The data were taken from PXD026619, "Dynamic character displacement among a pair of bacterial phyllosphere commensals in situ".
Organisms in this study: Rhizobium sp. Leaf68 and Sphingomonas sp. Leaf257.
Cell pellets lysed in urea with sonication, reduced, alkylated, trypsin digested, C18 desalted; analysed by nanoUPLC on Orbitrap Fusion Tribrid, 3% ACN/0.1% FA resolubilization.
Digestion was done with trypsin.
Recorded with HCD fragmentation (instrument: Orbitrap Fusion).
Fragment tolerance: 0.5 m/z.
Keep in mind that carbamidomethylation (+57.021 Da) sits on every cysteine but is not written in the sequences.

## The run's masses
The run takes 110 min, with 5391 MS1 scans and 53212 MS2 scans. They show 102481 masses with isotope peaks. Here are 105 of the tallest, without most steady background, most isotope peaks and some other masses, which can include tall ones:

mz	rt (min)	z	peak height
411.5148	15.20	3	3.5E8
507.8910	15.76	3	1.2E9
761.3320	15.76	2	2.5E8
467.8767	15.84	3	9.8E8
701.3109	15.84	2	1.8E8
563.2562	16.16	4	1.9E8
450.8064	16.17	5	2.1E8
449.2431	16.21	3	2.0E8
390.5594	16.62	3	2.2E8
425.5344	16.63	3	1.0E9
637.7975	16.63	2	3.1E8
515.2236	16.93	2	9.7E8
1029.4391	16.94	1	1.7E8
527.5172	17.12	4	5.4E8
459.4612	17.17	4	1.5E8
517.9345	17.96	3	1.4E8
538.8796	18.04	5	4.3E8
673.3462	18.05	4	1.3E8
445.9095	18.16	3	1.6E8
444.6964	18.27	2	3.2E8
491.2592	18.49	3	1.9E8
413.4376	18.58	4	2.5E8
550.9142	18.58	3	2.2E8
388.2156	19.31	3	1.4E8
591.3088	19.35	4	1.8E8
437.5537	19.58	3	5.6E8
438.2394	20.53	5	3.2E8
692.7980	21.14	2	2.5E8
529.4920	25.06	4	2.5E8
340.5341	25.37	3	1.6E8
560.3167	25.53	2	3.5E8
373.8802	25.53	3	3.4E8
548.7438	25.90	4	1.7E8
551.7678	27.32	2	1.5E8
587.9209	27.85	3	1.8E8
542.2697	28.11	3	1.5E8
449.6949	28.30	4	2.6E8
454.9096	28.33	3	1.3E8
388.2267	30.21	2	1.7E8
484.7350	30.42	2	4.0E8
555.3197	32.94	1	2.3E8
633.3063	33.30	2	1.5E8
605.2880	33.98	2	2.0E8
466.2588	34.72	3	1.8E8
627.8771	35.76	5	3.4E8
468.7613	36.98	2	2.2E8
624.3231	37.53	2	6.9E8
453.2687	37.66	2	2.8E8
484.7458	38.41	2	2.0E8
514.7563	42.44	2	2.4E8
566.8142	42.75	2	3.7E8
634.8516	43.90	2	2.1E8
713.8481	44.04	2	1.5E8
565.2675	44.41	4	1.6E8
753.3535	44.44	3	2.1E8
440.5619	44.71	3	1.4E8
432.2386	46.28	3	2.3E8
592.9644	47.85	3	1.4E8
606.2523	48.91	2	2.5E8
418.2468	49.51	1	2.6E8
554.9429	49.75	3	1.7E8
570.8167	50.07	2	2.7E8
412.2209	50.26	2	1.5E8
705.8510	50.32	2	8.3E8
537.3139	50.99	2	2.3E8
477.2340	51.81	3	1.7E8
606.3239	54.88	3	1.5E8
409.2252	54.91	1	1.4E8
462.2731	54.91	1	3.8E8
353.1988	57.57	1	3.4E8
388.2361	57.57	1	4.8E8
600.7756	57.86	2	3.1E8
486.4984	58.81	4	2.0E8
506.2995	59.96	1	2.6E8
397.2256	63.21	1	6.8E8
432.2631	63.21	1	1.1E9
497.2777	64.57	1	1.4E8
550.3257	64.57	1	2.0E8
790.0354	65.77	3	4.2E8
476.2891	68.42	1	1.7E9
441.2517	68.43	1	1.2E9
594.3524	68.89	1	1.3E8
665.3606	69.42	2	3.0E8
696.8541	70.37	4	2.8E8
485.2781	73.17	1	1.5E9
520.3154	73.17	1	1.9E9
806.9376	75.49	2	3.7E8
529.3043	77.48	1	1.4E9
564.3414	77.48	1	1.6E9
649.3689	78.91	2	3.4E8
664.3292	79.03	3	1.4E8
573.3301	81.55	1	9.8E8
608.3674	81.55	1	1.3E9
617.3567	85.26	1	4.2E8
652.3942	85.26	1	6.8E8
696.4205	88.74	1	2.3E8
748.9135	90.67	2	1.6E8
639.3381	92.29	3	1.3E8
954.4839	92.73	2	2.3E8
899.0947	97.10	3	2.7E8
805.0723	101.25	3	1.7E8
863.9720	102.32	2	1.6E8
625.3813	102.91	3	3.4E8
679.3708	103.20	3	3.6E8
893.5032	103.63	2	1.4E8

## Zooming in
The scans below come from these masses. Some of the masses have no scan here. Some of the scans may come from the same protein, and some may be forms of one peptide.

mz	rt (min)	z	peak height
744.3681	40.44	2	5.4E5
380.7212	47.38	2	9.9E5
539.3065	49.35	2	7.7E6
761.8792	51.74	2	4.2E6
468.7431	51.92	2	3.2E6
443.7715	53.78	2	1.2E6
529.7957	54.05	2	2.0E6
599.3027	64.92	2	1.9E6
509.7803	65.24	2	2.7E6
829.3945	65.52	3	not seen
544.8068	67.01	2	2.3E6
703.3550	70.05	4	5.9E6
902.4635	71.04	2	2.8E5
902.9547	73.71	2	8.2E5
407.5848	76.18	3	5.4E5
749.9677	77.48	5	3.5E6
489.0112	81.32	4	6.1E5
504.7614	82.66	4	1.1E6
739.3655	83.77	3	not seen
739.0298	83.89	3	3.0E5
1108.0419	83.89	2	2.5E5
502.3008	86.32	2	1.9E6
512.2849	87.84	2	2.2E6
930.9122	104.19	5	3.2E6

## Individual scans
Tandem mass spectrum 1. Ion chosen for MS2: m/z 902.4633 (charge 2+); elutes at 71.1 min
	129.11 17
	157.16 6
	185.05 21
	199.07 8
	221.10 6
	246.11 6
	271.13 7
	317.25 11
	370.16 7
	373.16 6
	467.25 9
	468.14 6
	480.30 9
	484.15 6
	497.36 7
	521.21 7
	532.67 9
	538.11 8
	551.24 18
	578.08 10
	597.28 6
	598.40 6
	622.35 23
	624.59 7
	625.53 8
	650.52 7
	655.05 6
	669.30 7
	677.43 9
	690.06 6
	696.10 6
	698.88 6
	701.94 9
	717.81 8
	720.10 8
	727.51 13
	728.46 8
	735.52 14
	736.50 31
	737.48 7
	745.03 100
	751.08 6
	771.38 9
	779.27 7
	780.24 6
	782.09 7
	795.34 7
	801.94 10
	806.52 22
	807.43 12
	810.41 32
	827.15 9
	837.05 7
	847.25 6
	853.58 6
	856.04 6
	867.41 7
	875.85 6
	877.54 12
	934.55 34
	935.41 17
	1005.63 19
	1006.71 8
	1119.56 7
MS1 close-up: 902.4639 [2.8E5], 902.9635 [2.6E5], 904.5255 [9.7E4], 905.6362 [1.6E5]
Proposed peptides:
1. IAMPTNGNAGAALAAYAAR (prob. 99%)
Ion assignments: 185.05 b(2), 246.11 y(2), 317.25 y(3), 480.30 y(4), 551.24 y(5), 622.35 y(6), 735.52 y(7), 745.03 y(16)++, 771.38 a(8), 806.52 y(8), 807.43 y(8) isotope, 810.41 y(17)++, 853.58 b(9)-NH3, 877.54 y(9), 934.55 y(10), 935.41 y(10) isotope, 1005.63 y(11), 1006.71 y(11) isotope, 1119.56 y(12)

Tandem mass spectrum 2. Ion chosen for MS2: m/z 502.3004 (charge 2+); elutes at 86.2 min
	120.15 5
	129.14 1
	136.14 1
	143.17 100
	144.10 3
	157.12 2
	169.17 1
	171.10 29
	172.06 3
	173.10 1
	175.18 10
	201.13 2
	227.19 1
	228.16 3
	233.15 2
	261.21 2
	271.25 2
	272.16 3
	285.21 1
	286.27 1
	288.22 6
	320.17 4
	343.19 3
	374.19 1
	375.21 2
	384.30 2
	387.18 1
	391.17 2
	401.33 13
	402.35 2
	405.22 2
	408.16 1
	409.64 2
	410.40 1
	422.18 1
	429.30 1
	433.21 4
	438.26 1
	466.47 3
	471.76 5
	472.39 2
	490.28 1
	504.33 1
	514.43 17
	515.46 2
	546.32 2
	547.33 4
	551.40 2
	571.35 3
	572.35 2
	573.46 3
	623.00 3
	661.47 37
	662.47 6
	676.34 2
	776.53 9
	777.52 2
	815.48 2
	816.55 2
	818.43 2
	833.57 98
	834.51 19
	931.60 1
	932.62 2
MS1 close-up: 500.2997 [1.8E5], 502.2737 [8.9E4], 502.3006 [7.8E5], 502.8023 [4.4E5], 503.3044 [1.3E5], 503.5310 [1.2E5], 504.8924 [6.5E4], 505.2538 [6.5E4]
Proposed peptides:
1. AVGDFLILR (prob. 99%)
Ion assignments: 120.15 F immonium, 143.17 a(2), 157.12 y(1)-H2O, 171.10 b(2), 175.18 y(1), 228.16 b(3), 288.22 y(2), 343.19 b(4), 401.33 y(3), 402.35 y(3) isotope, 472.39 b(5)-H2O, 514.43 y(4), 515.46 y(4) isotope, 661.47 y(5), 662.47 y(5) isotope, 776.53 y(6), 777.52 y(6) isotope, 833.57 y(7), 834.51 y(7) isotope, 932.62 y(8)

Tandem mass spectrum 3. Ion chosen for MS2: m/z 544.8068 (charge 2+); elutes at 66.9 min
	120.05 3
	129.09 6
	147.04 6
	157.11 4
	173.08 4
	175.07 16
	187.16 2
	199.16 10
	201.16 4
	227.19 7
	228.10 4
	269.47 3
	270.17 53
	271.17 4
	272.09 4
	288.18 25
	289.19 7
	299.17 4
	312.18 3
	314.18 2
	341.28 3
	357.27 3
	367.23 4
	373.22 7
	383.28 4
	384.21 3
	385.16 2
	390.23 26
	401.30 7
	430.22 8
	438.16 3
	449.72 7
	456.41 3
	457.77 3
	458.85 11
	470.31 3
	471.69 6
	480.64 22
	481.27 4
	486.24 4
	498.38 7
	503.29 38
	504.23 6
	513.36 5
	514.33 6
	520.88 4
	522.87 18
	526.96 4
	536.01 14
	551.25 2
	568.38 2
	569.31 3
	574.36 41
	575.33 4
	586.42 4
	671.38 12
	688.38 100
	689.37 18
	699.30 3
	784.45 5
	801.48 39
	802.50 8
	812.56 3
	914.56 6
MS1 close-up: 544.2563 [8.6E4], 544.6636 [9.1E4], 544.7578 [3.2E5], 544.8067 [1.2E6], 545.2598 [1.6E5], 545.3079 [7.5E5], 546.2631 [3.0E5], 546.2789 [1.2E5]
Proposed peptides:
1. SSLLNALTNR (prob. 90%)
2. SSLINALTNR (prob. 10%)
These differ only by I and L, which have the same mass.
Ion assignments, taking the likeliest candidate: 147.04 a(2), 175.07 b(2) or y(1), 270.17 b(3)-H2O, 288.18 b(3), 289.19 y(2), 383.28 b(4)-H2O, 390.23 y(3), 401.30 b(4), 486.24 y(4)-NH3, 503.29 y(4), 504.23 y(4) isotope, 536.01 precursor-H2O++, 568.38 b(6)-H2O, 569.31 b(6)-NH3, 574.36 y(5), 575.33 y(5) isotope, 586.42 b(6), 671.38 y(6)-NH3 or a(7), 688.38 y(6), 689.37 y(6) isotope, 784.45 y(7)-NH3, 801.48 y(7), 802.50 y(7) isotope

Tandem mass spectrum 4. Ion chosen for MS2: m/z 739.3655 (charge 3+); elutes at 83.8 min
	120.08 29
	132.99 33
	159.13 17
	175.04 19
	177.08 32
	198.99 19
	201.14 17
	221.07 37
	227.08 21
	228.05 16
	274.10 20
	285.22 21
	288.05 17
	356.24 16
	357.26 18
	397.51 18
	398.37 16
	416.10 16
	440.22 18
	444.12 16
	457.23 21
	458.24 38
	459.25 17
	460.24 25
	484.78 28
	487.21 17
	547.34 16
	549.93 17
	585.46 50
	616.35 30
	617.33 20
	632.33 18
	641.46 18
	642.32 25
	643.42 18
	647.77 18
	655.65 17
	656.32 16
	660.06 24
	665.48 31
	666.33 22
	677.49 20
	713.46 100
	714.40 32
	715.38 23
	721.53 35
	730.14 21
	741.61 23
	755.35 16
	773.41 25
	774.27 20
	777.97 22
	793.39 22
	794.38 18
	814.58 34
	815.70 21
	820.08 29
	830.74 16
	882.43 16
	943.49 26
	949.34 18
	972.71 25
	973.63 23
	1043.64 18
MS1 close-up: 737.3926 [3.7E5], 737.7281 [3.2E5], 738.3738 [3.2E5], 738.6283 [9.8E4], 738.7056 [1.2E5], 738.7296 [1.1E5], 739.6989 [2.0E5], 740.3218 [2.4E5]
Proposed peptides:
1. CGIETVILCPEETPEVNVR as its M+1 isotope (prob. 99%)
Ion assignments: 132.99 a(1), 175.04 y(1), 274.10 y(2), 357.26 y(6)++, 460.24 b(4), 487.21 y(4), 585.46 y(10)++, 616.35 y(5), 632.33 a(6), 642.32 b(6)-H2O, 665.48 y(11)++, 713.46 y(6), 714.40 y(6) isotope, 755.35 b(7)-H2O, 773.41 b(7), 814.58 y(7), 815.70 y(7) isotope, 943.49 y(8)

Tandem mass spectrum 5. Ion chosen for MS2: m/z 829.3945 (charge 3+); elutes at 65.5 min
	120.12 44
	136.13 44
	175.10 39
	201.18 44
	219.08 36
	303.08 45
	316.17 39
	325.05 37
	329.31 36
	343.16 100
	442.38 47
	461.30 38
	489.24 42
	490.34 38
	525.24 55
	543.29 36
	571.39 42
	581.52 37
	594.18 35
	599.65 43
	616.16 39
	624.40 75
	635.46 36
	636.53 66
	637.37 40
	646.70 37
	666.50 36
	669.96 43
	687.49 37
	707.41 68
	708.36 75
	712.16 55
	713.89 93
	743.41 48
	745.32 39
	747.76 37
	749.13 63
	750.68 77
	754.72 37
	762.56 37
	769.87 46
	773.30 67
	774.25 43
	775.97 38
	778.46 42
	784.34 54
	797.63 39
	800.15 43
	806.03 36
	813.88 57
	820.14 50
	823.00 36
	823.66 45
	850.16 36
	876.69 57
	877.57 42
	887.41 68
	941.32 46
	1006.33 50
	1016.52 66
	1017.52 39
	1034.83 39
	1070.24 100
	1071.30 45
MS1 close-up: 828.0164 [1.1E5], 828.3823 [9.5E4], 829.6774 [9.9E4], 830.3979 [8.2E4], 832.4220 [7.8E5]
Proposed peptides:
1. AFEAGEEHAERWEDAATVAAGIR (prob. 60%)
Ion assignments: 120.12 F immonium, 175.10 y(1), 219.08 b(2), 687.49 y(7), 707.41 b(12)++, 708.36 y(13)++, 773.30 y(14)++, 823.66 precursor-H2O+++, 941.32 y(17)++, 1006.33 y(18)++, 1034.83 y(19)++, 1070.24 y(20)++

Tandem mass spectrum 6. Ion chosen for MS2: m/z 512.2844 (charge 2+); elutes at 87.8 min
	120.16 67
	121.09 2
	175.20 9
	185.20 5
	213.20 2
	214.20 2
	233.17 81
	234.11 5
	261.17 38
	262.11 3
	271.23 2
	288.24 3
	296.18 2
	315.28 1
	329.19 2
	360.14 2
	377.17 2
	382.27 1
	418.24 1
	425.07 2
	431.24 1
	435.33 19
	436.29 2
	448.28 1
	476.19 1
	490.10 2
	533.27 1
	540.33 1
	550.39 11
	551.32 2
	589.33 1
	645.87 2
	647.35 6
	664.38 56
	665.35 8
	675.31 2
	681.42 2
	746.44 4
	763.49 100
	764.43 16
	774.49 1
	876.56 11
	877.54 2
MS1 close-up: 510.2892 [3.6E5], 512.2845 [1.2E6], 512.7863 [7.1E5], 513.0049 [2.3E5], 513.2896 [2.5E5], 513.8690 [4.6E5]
Proposed peptides:
1. FLVNDFLR (prob. 99%)
Ion assignments: 175.20 y(1), 233.17 a(2), 261.17 b(2), 288.24 y(2), 360.14 b(3), 435.33 y(3), 436.29 y(3) isotope, 550.39 y(4), 551.32 y(4) isotope, 589.33 b(5), 647.35 y(5)-NH3, 664.38 y(5), 665.35 y(5) isotope, 746.44 y(6)-NH3, 763.49 y(6), 764.43 y(6) isotope, 876.56 y(7), 877.54 y(7) isotope

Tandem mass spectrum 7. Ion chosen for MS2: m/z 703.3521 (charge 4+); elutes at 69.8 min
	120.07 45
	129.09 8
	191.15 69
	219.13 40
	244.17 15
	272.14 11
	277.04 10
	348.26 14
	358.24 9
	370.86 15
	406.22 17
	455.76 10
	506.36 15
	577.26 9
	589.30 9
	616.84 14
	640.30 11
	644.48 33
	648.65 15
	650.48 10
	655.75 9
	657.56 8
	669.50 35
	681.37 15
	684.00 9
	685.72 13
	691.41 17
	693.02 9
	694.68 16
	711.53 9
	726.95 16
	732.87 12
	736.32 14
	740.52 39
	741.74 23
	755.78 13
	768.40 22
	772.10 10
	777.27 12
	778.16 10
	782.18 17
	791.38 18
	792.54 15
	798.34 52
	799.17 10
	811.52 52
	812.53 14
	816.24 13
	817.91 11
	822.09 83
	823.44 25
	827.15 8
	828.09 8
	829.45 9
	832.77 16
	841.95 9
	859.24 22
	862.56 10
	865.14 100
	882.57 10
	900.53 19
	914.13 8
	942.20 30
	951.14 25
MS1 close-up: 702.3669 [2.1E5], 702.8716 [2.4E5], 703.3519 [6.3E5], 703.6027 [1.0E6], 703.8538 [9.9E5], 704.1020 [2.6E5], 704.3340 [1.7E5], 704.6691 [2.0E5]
Proposed peptides:
1. AFEAGEEHAERWEDAATVAAGIRVPK (prob. 99%)
Ion assignments: 120.07 F immonium, 129.09 y(1)-H2O, 191.15 a(2), 219.13 b(2), 244.17 y(2), 348.26 b(3), 370.86 y(7)++, 506.36 y(10)++, 669.50 y(6), 740.52 y(7), 772.10 b(13)++, 798.34 y(22)+++, 811.52 y(8), 812.53 y(8) isotope, 822.09 y(23)+++, 829.45 b(14)++, 865.14 b(15)++ or y(24)+++, 900.53 b(16)++, 914.13 y(25)+++, 951.14 b(17)++

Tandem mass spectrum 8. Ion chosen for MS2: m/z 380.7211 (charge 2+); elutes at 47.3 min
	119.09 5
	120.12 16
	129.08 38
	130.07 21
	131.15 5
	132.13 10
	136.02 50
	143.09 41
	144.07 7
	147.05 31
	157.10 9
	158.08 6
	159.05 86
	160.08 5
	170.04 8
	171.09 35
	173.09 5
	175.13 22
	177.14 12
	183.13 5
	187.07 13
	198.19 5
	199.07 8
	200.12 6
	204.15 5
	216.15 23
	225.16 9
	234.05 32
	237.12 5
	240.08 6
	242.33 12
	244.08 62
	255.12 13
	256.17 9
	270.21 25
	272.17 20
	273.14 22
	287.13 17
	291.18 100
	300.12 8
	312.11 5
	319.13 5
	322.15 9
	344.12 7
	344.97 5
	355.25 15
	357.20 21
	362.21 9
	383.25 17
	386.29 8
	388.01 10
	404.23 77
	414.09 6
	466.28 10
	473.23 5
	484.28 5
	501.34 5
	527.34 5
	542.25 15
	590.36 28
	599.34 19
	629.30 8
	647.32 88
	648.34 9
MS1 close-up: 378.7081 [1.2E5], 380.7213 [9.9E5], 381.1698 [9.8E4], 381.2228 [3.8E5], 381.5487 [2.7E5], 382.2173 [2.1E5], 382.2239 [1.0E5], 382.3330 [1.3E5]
Proposed peptides:
1. LGWIGSK (prob. 99%)
Ion assignments: 129.08 y(1)-H2O, 143.09 a(2), 147.05 y(1), 159.05 W immonium, 171.09 b(2), 216.15 y(2)-H2O, 234.05 y(2), 273.14 y(3)-H2O, 291.18 y(3), 357.20 b(3), 386.29 y(4)-H2O, 404.23 y(4), 527.34 b(5), 590.36 y(5), 629.30 y(6)-H2O, 647.32 y(6), 648.34 y(6) isotope

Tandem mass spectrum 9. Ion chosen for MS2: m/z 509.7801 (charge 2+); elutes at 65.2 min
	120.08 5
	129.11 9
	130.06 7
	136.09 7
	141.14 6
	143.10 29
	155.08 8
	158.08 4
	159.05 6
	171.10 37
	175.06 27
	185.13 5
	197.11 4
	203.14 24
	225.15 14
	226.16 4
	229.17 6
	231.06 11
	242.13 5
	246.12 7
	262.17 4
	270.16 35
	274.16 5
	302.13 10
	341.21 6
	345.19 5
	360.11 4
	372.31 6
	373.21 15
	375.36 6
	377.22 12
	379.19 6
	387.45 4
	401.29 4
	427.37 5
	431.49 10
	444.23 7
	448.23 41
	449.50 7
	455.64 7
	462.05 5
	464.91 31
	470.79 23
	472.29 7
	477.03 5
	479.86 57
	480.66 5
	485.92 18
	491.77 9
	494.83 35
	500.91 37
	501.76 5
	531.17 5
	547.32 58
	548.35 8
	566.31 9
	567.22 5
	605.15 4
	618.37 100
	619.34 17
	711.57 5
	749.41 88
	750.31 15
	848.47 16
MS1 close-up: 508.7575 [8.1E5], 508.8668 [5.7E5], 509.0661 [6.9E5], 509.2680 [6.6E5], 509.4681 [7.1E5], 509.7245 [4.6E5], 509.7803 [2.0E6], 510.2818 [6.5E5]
Proposed peptides:
1. GLVMAVAMAR (prob. 99%)
Ion assignments: 143.10 a(2), 158.08 y(1)-NH3, 171.10 b(2), 175.06 y(1), 229.17 y(2)-NH3, 242.13 a(3), 246.12 y(2), 270.16 b(3), 274.16 y(5)++, 360.11 y(3)-NH3, 373.21 a(4), 377.22 y(3), 401.29 b(4), 448.23 y(4), 472.29 b(5), 500.91 precursor-H2O++, 547.32 y(5), 548.35 y(5) isotope, 618.37 y(6), 619.34 y(6) isotope, 749.41 y(7), 750.31 y(7) isotope, 848.47 y(8)

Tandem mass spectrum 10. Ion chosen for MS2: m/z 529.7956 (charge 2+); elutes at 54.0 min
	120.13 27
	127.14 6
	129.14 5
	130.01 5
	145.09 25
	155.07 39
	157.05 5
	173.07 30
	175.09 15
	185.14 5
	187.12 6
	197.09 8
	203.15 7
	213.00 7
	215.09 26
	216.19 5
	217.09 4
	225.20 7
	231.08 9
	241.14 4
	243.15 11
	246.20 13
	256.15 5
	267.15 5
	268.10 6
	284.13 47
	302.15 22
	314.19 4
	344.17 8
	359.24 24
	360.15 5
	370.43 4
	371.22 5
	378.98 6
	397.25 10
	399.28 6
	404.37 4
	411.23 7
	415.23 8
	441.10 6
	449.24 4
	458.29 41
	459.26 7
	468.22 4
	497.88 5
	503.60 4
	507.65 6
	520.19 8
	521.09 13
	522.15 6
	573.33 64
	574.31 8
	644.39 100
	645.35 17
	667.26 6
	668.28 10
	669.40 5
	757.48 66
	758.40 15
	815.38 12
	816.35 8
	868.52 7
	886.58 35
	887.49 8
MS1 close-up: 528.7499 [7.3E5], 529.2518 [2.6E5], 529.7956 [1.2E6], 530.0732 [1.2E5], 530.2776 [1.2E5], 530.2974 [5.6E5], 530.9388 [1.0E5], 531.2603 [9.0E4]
Proposed peptides:
1. ATELAAVVER (prob. 85%)
Ion assignments: 145.09 a(2), 155.07 b(2)-H2O, 157.05 y(1)-H2O, 173.07 b(2), 175.09 y(1), 284.13 b(3)-H2O, 302.15 b(3), 397.25 b(4)-H2O, 415.23 b(4), 458.29 a(5), 468.22 b(5)-H2O, 521.09 precursor-H2O++, 573.33 y(5), 574.31 y(5) isotope, 644.39 y(6), 645.35 y(6) isotope, 757.48 y(7), 758.40 y(7) isotope, 868.52 y(8)-H2O, 886.58 y(8), 887.49 y(8) isotope

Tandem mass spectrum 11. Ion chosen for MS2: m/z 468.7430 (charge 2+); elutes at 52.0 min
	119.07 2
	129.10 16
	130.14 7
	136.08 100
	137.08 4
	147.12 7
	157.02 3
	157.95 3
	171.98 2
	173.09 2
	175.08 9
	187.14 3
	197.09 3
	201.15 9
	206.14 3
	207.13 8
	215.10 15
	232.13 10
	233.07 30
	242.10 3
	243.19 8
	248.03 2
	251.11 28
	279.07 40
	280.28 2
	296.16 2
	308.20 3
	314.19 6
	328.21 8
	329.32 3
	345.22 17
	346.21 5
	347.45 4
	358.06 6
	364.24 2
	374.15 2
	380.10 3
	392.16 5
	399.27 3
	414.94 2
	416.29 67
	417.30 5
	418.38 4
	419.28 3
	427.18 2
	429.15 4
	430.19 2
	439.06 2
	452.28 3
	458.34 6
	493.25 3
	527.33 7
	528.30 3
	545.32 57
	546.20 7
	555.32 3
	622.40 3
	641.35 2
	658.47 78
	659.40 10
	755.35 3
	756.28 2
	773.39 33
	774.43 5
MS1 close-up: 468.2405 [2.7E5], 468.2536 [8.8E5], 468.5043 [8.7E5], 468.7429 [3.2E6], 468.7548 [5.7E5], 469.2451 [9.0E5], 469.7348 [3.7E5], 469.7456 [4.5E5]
Proposed peptides:
1. YDLEALGR (prob. 99%)
Ion assignments: 175.08 y(1), 215.10 y(2)-NH3, 232.13 y(2), 251.11 a(2), 279.07 b(2), 328.21 y(3)-NH3, 345.22 y(3), 364.24 a(3), 374.15 b(3)-H2O, 392.16 b(3), 399.27 y(4)-NH3, 416.29 y(4), 417.30 y(4) isotope, 493.25 a(4), 527.33 y(5)-H2O, 545.32 y(5), 546.20 y(5) isotope, 641.35 y(6)-NH3, 658.47 y(6), 659.40 y(6) isotope, 773.39 y(7), 774.43 y(7) isotope

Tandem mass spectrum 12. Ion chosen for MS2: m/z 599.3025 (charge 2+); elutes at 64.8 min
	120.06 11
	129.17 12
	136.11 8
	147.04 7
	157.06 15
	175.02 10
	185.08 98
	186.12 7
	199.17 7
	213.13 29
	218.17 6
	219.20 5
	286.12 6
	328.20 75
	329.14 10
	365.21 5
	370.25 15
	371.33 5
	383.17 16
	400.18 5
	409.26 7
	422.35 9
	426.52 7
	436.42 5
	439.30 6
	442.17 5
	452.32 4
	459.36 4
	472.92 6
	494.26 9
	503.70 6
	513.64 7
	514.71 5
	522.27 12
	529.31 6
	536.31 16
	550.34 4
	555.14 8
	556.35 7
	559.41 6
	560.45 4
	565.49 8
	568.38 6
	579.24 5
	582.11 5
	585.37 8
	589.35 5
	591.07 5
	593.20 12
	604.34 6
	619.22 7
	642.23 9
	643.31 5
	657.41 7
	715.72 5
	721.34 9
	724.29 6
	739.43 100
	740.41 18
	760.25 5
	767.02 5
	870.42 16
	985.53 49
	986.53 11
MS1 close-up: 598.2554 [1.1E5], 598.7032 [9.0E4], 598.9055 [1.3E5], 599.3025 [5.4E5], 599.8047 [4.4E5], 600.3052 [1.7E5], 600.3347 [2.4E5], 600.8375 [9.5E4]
Proposed peptides:
1. LVDMPGYGFAK (prob. 99%)
Ion assignments: 120.06 F immonium, 129.17 y(1)-H2O, 136.11 Y immonium, 147.04 y(1), 185.08 a(2), 213.13 b(2), 218.17 y(2), 328.20 b(3), 365.21 y(3), 370.25 y(7)++, 422.35 y(4), 459.36 b(4), 568.38 y(5)-NH3, 585.37 y(5), 642.23 y(6), 643.31 y(6) isotope, 721.34 y(7)-H2O, 739.43 y(7), 740.41 y(7) isotope, 870.42 y(8), 985.53 y(9), 986.53 y(9) isotope

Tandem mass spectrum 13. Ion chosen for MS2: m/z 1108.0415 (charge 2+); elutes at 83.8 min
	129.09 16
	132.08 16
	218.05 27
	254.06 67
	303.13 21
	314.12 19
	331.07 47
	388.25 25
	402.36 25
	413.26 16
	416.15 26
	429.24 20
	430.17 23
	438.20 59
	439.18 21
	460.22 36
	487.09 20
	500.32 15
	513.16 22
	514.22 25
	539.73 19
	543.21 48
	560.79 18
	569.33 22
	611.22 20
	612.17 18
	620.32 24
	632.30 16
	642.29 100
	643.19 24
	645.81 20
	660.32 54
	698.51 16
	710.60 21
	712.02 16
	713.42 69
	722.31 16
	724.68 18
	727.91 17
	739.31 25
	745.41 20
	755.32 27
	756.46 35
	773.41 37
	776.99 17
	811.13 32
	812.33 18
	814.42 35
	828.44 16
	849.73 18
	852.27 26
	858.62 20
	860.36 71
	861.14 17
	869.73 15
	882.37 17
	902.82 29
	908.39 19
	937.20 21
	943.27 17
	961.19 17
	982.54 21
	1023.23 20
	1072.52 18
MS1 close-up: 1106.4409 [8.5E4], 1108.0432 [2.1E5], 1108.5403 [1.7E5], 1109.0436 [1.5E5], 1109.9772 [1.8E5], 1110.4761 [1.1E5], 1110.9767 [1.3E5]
Proposed peptides:
1. CGIETVILCPEETPEVNVR (prob. 99%)
Ion assignments: 218.05 b(2), 303.13 a(3), 331.07 b(3), 388.25 y(3), 460.22 b(4), 543.21 b(5)-H2O, 632.30 a(6), 642.29 b(6)-H2O, 643.19 b(6)-H2O isotope, 660.32 b(6), 713.42 y(6), 745.41 a(7), 755.32 b(7)-H2O, 773.41 b(7), 814.42 y(7), 1072.52 y(9)

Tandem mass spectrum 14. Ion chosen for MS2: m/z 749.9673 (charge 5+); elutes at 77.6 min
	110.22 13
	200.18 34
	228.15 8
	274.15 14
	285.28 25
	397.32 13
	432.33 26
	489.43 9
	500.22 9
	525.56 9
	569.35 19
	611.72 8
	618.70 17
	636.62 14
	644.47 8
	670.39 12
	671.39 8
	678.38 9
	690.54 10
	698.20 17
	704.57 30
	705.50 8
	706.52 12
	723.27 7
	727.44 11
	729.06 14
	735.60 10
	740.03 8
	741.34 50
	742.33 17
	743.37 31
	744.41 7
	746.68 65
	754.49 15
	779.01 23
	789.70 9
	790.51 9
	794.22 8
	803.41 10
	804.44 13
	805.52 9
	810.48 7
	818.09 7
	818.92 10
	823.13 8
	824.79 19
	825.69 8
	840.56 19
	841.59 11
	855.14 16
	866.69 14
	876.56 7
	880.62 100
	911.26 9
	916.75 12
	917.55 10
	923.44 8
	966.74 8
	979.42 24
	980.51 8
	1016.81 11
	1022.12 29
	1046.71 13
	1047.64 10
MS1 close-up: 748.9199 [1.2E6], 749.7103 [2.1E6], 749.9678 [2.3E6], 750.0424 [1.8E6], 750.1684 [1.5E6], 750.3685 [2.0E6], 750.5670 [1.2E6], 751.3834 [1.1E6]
Proposed peptides:
1. NLTEDRPTFVTHLECSLTGERYEADQLHGLSR as its M+1 isotope (prob. 98%)
Ion assignments: 110.22 H immonium, 200.18 a(2), 228.15 b(2), 285.28 y(5)++, 432.33 y(4), 569.35 y(5), 698.20 y(18)+++, 706.52 b(12)++, 723.27 y(12)++, 741.34 y(19)+++, 810.48 y(7), 866.69 y(15)++, 923.44 y(16)++, 966.74 y(17)++, 979.42 b(25)+++ or y(9)-NH3, 1022.12 b(26)+++, 1046.71 y(18)++

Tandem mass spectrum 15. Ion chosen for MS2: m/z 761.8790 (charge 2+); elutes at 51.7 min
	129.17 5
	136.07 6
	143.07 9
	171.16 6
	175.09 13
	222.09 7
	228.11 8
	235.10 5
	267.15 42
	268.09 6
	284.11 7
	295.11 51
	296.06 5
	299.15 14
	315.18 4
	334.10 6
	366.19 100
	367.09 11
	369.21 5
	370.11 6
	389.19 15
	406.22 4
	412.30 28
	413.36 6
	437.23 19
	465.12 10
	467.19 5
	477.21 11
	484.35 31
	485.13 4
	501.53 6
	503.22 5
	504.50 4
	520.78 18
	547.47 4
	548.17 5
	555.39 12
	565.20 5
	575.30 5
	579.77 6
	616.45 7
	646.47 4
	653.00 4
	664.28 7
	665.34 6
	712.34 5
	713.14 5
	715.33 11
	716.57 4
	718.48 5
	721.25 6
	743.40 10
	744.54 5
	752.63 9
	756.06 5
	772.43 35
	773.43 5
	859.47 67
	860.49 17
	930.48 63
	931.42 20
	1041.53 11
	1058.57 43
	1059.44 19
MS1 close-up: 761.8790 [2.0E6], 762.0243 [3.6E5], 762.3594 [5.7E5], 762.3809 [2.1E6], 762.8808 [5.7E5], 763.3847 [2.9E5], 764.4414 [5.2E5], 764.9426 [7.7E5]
Proposed peptides:
1. MYAVQASGCAPIVR (prob. 99%)
Ion assignments: 136.07 Y immonium, 175.09 y(1), 267.15 a(2), 295.11 b(2), 366.19 b(3), 367.09 b(3) isotope, 369.21 y(3)-H2O, 437.23 a(4), 465.12 b(4), 484.35 y(4), 520.78 y(10)-H2O++, 555.39 y(5), 565.20 a(5), 575.30 b(5)-H2O, 664.28 b(6), 715.33 y(6), 772.43 y(7), 773.43 y(7) isotope, 859.47 y(8), 860.49 y(8) isotope, 930.48 y(9), 931.42 y(9) isotope, 1041.53 y(10)-NH3, 1058.57 y(10), 1059.44 y(10) isotope

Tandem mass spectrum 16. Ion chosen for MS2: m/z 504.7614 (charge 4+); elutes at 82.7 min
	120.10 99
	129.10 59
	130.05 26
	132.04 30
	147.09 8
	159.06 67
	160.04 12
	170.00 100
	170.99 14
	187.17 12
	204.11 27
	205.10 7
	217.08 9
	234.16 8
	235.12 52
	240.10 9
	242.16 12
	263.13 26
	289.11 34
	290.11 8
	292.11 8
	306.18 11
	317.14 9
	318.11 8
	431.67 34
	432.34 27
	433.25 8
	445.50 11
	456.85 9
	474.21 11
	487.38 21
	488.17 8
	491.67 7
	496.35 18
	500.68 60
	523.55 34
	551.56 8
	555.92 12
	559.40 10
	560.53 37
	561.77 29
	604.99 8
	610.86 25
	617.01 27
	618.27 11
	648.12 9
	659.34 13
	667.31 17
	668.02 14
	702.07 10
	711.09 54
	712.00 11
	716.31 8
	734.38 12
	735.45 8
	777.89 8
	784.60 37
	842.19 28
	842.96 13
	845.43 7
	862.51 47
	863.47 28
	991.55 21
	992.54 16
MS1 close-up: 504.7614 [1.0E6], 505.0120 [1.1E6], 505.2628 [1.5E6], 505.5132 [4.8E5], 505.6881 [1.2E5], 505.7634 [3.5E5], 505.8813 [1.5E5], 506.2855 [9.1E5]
Proposed peptides:
1. WFDFSTLKEPYRIEGK (prob. 99%)
Ion assignments: 120.10 F immonium, 129.10 y(1)-H2O, 147.09 y(1), 159.06 W immonium, 187.17 y(2)-NH3, 204.11 y(2), 306.18 a(2), 431.67 y(7)++, 445.50 y(11)+++, 496.35 y(8)++, 500.68 precursor-H2O++++, 523.55 y(13)+++, 551.56 y(9)-H2O++, 560.53 y(9)++, 610.86 y(15)+++, 617.01 y(10)++, 667.31 y(11)++, 711.09 y(12)++, 784.60 y(13)++, 842.19 y(14)++, 845.43 y(7)-NH3, 862.51 y(7), 863.47 y(7) isotope, 991.55 y(8), 992.54 y(8) isotope

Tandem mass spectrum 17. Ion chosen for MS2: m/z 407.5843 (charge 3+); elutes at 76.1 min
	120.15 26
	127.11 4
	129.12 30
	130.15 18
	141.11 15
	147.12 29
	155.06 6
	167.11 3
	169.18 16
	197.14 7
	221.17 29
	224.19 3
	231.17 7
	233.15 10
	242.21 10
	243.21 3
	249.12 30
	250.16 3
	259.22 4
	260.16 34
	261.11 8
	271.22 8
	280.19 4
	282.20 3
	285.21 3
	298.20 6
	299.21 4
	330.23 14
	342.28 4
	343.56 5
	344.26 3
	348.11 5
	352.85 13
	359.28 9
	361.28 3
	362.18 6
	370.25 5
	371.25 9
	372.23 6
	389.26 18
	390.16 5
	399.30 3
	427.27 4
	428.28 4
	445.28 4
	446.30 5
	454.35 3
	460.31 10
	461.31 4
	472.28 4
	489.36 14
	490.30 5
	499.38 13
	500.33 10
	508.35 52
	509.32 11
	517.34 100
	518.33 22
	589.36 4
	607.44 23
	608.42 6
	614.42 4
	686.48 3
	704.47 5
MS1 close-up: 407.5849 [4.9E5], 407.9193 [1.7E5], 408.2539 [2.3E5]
Proposed peptides:
1. KLFAGPVTFLK (prob. 99%)
Ion assignments: 120.15 F immonium, 129.12 y(1)-H2O, 147.12 y(1), 224.19 b(2)-H2O, 242.21 b(2), 259.22 b(5)++, 260.16 y(2), 352.85 y(6)++, 361.28 a(3), 371.25 b(3)-H2O, 389.26 b(3), 390.16 b(3) isotope, 460.31 b(4), 461.31 b(4) isotope, 508.35 y(4), 509.32 y(4) isotope, 517.34 b(5), 518.33 b(5) isotope, 607.44 y(5), 608.42 y(5) isotope, 614.42 b(6), 704.47 y(6)

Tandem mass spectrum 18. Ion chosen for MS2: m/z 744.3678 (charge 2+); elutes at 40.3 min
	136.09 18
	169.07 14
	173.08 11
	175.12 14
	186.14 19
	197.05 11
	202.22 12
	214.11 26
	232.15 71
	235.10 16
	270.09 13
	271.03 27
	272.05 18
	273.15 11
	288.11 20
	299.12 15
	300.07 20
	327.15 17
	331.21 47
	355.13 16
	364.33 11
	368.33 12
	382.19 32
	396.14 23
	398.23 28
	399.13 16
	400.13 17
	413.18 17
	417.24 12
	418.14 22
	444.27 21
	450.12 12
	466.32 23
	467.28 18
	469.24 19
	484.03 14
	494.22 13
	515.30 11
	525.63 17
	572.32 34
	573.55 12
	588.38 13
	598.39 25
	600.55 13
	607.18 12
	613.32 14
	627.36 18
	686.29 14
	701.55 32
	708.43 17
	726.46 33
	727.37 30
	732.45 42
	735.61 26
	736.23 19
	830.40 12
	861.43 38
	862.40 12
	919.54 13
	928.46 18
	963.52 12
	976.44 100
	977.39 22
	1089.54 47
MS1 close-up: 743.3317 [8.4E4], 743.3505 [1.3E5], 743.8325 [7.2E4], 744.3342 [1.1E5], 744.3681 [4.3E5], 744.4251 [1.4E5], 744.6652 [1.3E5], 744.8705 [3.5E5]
Proposed peptides:
1. VNGQIDECGAIVGR (prob. 99%)
Ion assignments: 175.12 y(1), 186.14 a(2), 197.05 b(2)-NH3, 214.11 b(2), 232.15 y(2), 271.03 b(3), 331.21 y(3), 382.19 b(4)-NH3, 444.27 y(4), 494.22 b(5)-H2O, 515.30 y(5), 572.32 y(6), 627.36 b(6), 732.45 y(7), 735.61 precursor-H2O++, 861.43 y(8), 862.40 y(8) isotope, 976.44 y(9), 977.39 y(9) isotope, 1089.54 y(10)

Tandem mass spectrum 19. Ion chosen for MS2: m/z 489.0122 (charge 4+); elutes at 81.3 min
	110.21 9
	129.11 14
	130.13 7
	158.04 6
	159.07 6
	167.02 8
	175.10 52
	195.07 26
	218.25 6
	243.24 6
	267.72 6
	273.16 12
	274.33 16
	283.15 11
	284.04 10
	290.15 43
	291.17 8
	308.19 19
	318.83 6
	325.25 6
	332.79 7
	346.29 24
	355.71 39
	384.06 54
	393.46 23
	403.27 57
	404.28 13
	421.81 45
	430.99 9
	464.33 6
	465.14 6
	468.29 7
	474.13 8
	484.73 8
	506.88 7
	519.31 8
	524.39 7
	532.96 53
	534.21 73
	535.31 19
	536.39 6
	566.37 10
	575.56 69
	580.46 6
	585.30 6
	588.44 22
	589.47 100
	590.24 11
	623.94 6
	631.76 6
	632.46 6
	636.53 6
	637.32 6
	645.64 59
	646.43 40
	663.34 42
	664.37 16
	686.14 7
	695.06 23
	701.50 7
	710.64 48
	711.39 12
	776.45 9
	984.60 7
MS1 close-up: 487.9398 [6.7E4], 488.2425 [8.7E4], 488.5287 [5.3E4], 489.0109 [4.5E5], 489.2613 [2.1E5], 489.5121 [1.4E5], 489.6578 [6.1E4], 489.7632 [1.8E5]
Proposed peptides:
1. HGIKEVDREILEMLDR (prob. 99%)
Ion assignments: 158.04 y(1)-NH3, 167.02 a(2), 175.10 y(1), 195.07 b(2), 267.72 y(4)++, 273.16 y(2)-NH3, 283.15 b(5)++, 290.15 y(2), 308.19 b(3), 355.71 b(9)+++, 393.46 b(10)+++, 403.27 y(3), 404.28 y(3) isotope, 430.99 b(11)+++ or y(10)+++, 468.29 b(8)++, 474.13 b(12)+++, 484.73 precursor-H2O++++, 532.96 b(9)++, 534.21 y(4), 535.31 y(4) isotope, 580.46 b(10)-H2O++, 589.47 b(10)++, 645.64 y(10)++ or b(11)++, 663.34 y(5), 695.06 y(11)++, 701.50 b(12)-H2O++, 710.64 b(12)++, 776.45 y(6)

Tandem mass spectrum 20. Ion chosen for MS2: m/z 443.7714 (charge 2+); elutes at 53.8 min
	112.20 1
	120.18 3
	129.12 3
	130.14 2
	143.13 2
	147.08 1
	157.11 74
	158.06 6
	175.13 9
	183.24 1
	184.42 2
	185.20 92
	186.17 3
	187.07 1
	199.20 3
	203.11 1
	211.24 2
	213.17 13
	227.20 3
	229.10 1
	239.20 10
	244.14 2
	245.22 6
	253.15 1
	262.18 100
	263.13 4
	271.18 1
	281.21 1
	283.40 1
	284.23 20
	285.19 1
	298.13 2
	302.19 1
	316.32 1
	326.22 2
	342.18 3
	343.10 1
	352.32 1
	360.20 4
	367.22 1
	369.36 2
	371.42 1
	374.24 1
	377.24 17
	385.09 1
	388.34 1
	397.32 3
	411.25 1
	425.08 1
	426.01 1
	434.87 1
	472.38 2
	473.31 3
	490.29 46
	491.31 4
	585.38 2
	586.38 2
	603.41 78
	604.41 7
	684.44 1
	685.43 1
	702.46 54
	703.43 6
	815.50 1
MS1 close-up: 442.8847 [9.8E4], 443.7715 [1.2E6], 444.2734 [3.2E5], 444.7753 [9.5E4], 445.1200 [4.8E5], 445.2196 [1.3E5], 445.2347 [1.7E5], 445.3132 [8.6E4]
Proposed peptides:
1. ALVLIDSR (prob. 99%)
Ion assignments: 157.11 a(2) or y(1)-H2O, 175.13 y(1), 185.20 b(2), 245.22 y(2)-NH3, 262.18 y(2), 284.23 b(3), 360.20 y(3)-NH3, 377.24 y(3), 397.32 b(4), 473.31 y(4)-NH3, 490.29 y(4), 491.31 y(4) isotope, 586.38 y(5)-NH3, 603.41 y(5), 604.41 y(5) isotope, 702.46 y(6), 703.43 y(6) isotope

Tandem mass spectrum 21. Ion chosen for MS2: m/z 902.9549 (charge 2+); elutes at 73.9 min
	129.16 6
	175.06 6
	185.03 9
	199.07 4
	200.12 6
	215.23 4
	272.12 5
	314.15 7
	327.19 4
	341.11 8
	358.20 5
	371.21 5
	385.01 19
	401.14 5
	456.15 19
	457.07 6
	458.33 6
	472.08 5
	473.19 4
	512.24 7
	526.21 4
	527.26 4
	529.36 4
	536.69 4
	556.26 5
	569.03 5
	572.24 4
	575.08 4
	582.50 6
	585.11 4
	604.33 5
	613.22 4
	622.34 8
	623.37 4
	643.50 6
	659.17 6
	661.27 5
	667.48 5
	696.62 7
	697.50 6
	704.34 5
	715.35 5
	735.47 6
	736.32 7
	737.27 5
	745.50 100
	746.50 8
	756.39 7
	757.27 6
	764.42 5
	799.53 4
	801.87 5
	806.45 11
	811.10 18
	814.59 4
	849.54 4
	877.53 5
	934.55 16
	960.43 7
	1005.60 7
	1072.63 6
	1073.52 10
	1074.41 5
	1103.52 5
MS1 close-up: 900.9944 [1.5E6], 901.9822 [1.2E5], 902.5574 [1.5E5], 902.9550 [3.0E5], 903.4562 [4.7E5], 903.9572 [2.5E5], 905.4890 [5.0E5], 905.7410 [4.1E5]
Relative to scan 1, this peptide measures about 0.98 Da heavier. Shared peaks include scan 1's b(2), y(6), y(7), y(8), y(9), y(10), y(11) and y(16)++.
Proposed peptides:
1. IAMPTN[Deamidated]GNAGAALAAYAAR (prob. 60%)
2. IAMPTNGN[Deamidated]AGAALAAYAAR (prob. 25%)
Ion assignments, taking the likeliest candidate: 175.06 y(1), 185.03 b(2), 604.33 y(6)-H2O, 622.34 y(6), 623.37 y(6) isotope, 735.47 y(7), 745.50 y(16)++, 806.45 y(8), 811.10 y(17)++, 877.53 y(9), 934.55 y(10), 1005.60 y(11)

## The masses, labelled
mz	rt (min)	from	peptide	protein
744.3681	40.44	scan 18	VNGQIDECGAIVGR	Threonine synthase (A0A147J2I2)
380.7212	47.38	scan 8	LGWIGSK	Threonine synthase (A0A147J2I2)
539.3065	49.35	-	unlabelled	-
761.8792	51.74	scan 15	MYAVQASGCAPIVR	Threonine synthase (A0A147J2I2)
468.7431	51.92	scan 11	YDLEALGR	Threonine synthase (A0A147J2I2)
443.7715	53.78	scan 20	ALVLIDSR	engB
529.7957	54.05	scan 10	ATELAAVVER	engB
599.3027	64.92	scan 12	LVDMPGYGFAK	engB
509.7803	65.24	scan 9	GLVMAVAMAR	Threonine synthase (A0A147J2I2)
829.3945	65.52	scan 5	AFEAGEEHAERWEDAATVAAGIR (uncertain)	Threonine synthase (A0A147J2I2), if the peptide is right
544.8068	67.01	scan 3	SSLLNALTNR	a variant or close relative of engB
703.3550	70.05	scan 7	AFEAGEEHAERWEDAATVAAGIRVPK	Threonine synthase (A0A147J2I2)
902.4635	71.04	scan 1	IAMPTNGNAGAALAAYAAR	Threonine synthase (A0A147J2I2)
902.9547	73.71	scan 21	IAMPTN[Deamidated]GNAGAALAAYAAR (uncertain)	Threonine synthase (A0A147J2I2)
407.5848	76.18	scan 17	KLFAGPVTFLK	engB
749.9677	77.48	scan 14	NLTEDRPTFVTHLECSLTGERYEADQLHGLSR as its M+1 isotope	Threonine synthase (A0A147J2I2)
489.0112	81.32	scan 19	HGIKEVDREILEMLDR	engB
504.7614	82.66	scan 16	WFDFSTLKEPYRIEGK	Threonine synthase (A0A147J2I2)
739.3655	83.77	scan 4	CGIETVILCPEETPEVNVR as its M+1 isotope	Threonine synthase (A0A147J2I2)
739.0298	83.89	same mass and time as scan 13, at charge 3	CGIETVILCPEETPEVNVR	Threonine synthase (A0A147J2I2)
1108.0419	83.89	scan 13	CGIETVILCPEETPEVNVR	Threonine synthase (A0A147J2I2)
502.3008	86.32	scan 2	AVGDFLILR	Threonine synthase (A0A147J2I2)
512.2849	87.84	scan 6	FLVNDFLR	engB
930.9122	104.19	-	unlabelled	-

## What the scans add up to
- Scans 1, 2, 4, 7, 8, 9, 11, 13, 14, 15, 16, 18 and 21: 11 peptides of Threonine synthase (SB4_01875, A0A147J2I2, Sphingomonas sanguinis). These scans cover residues 4-35, 44-51, 118-127, 134-171, 183-196, 203-218, 260-266 and 270-318 of its 407 residues. Scan 5 may belong here too.
- Scans 3, 6, 10, 12, 17, 19 and 20: 7 peptides of Probable GTP-binding protein EngB (engB, A0A7Y7QTH5, Sphingomonas sanguinis) or of its close relatives.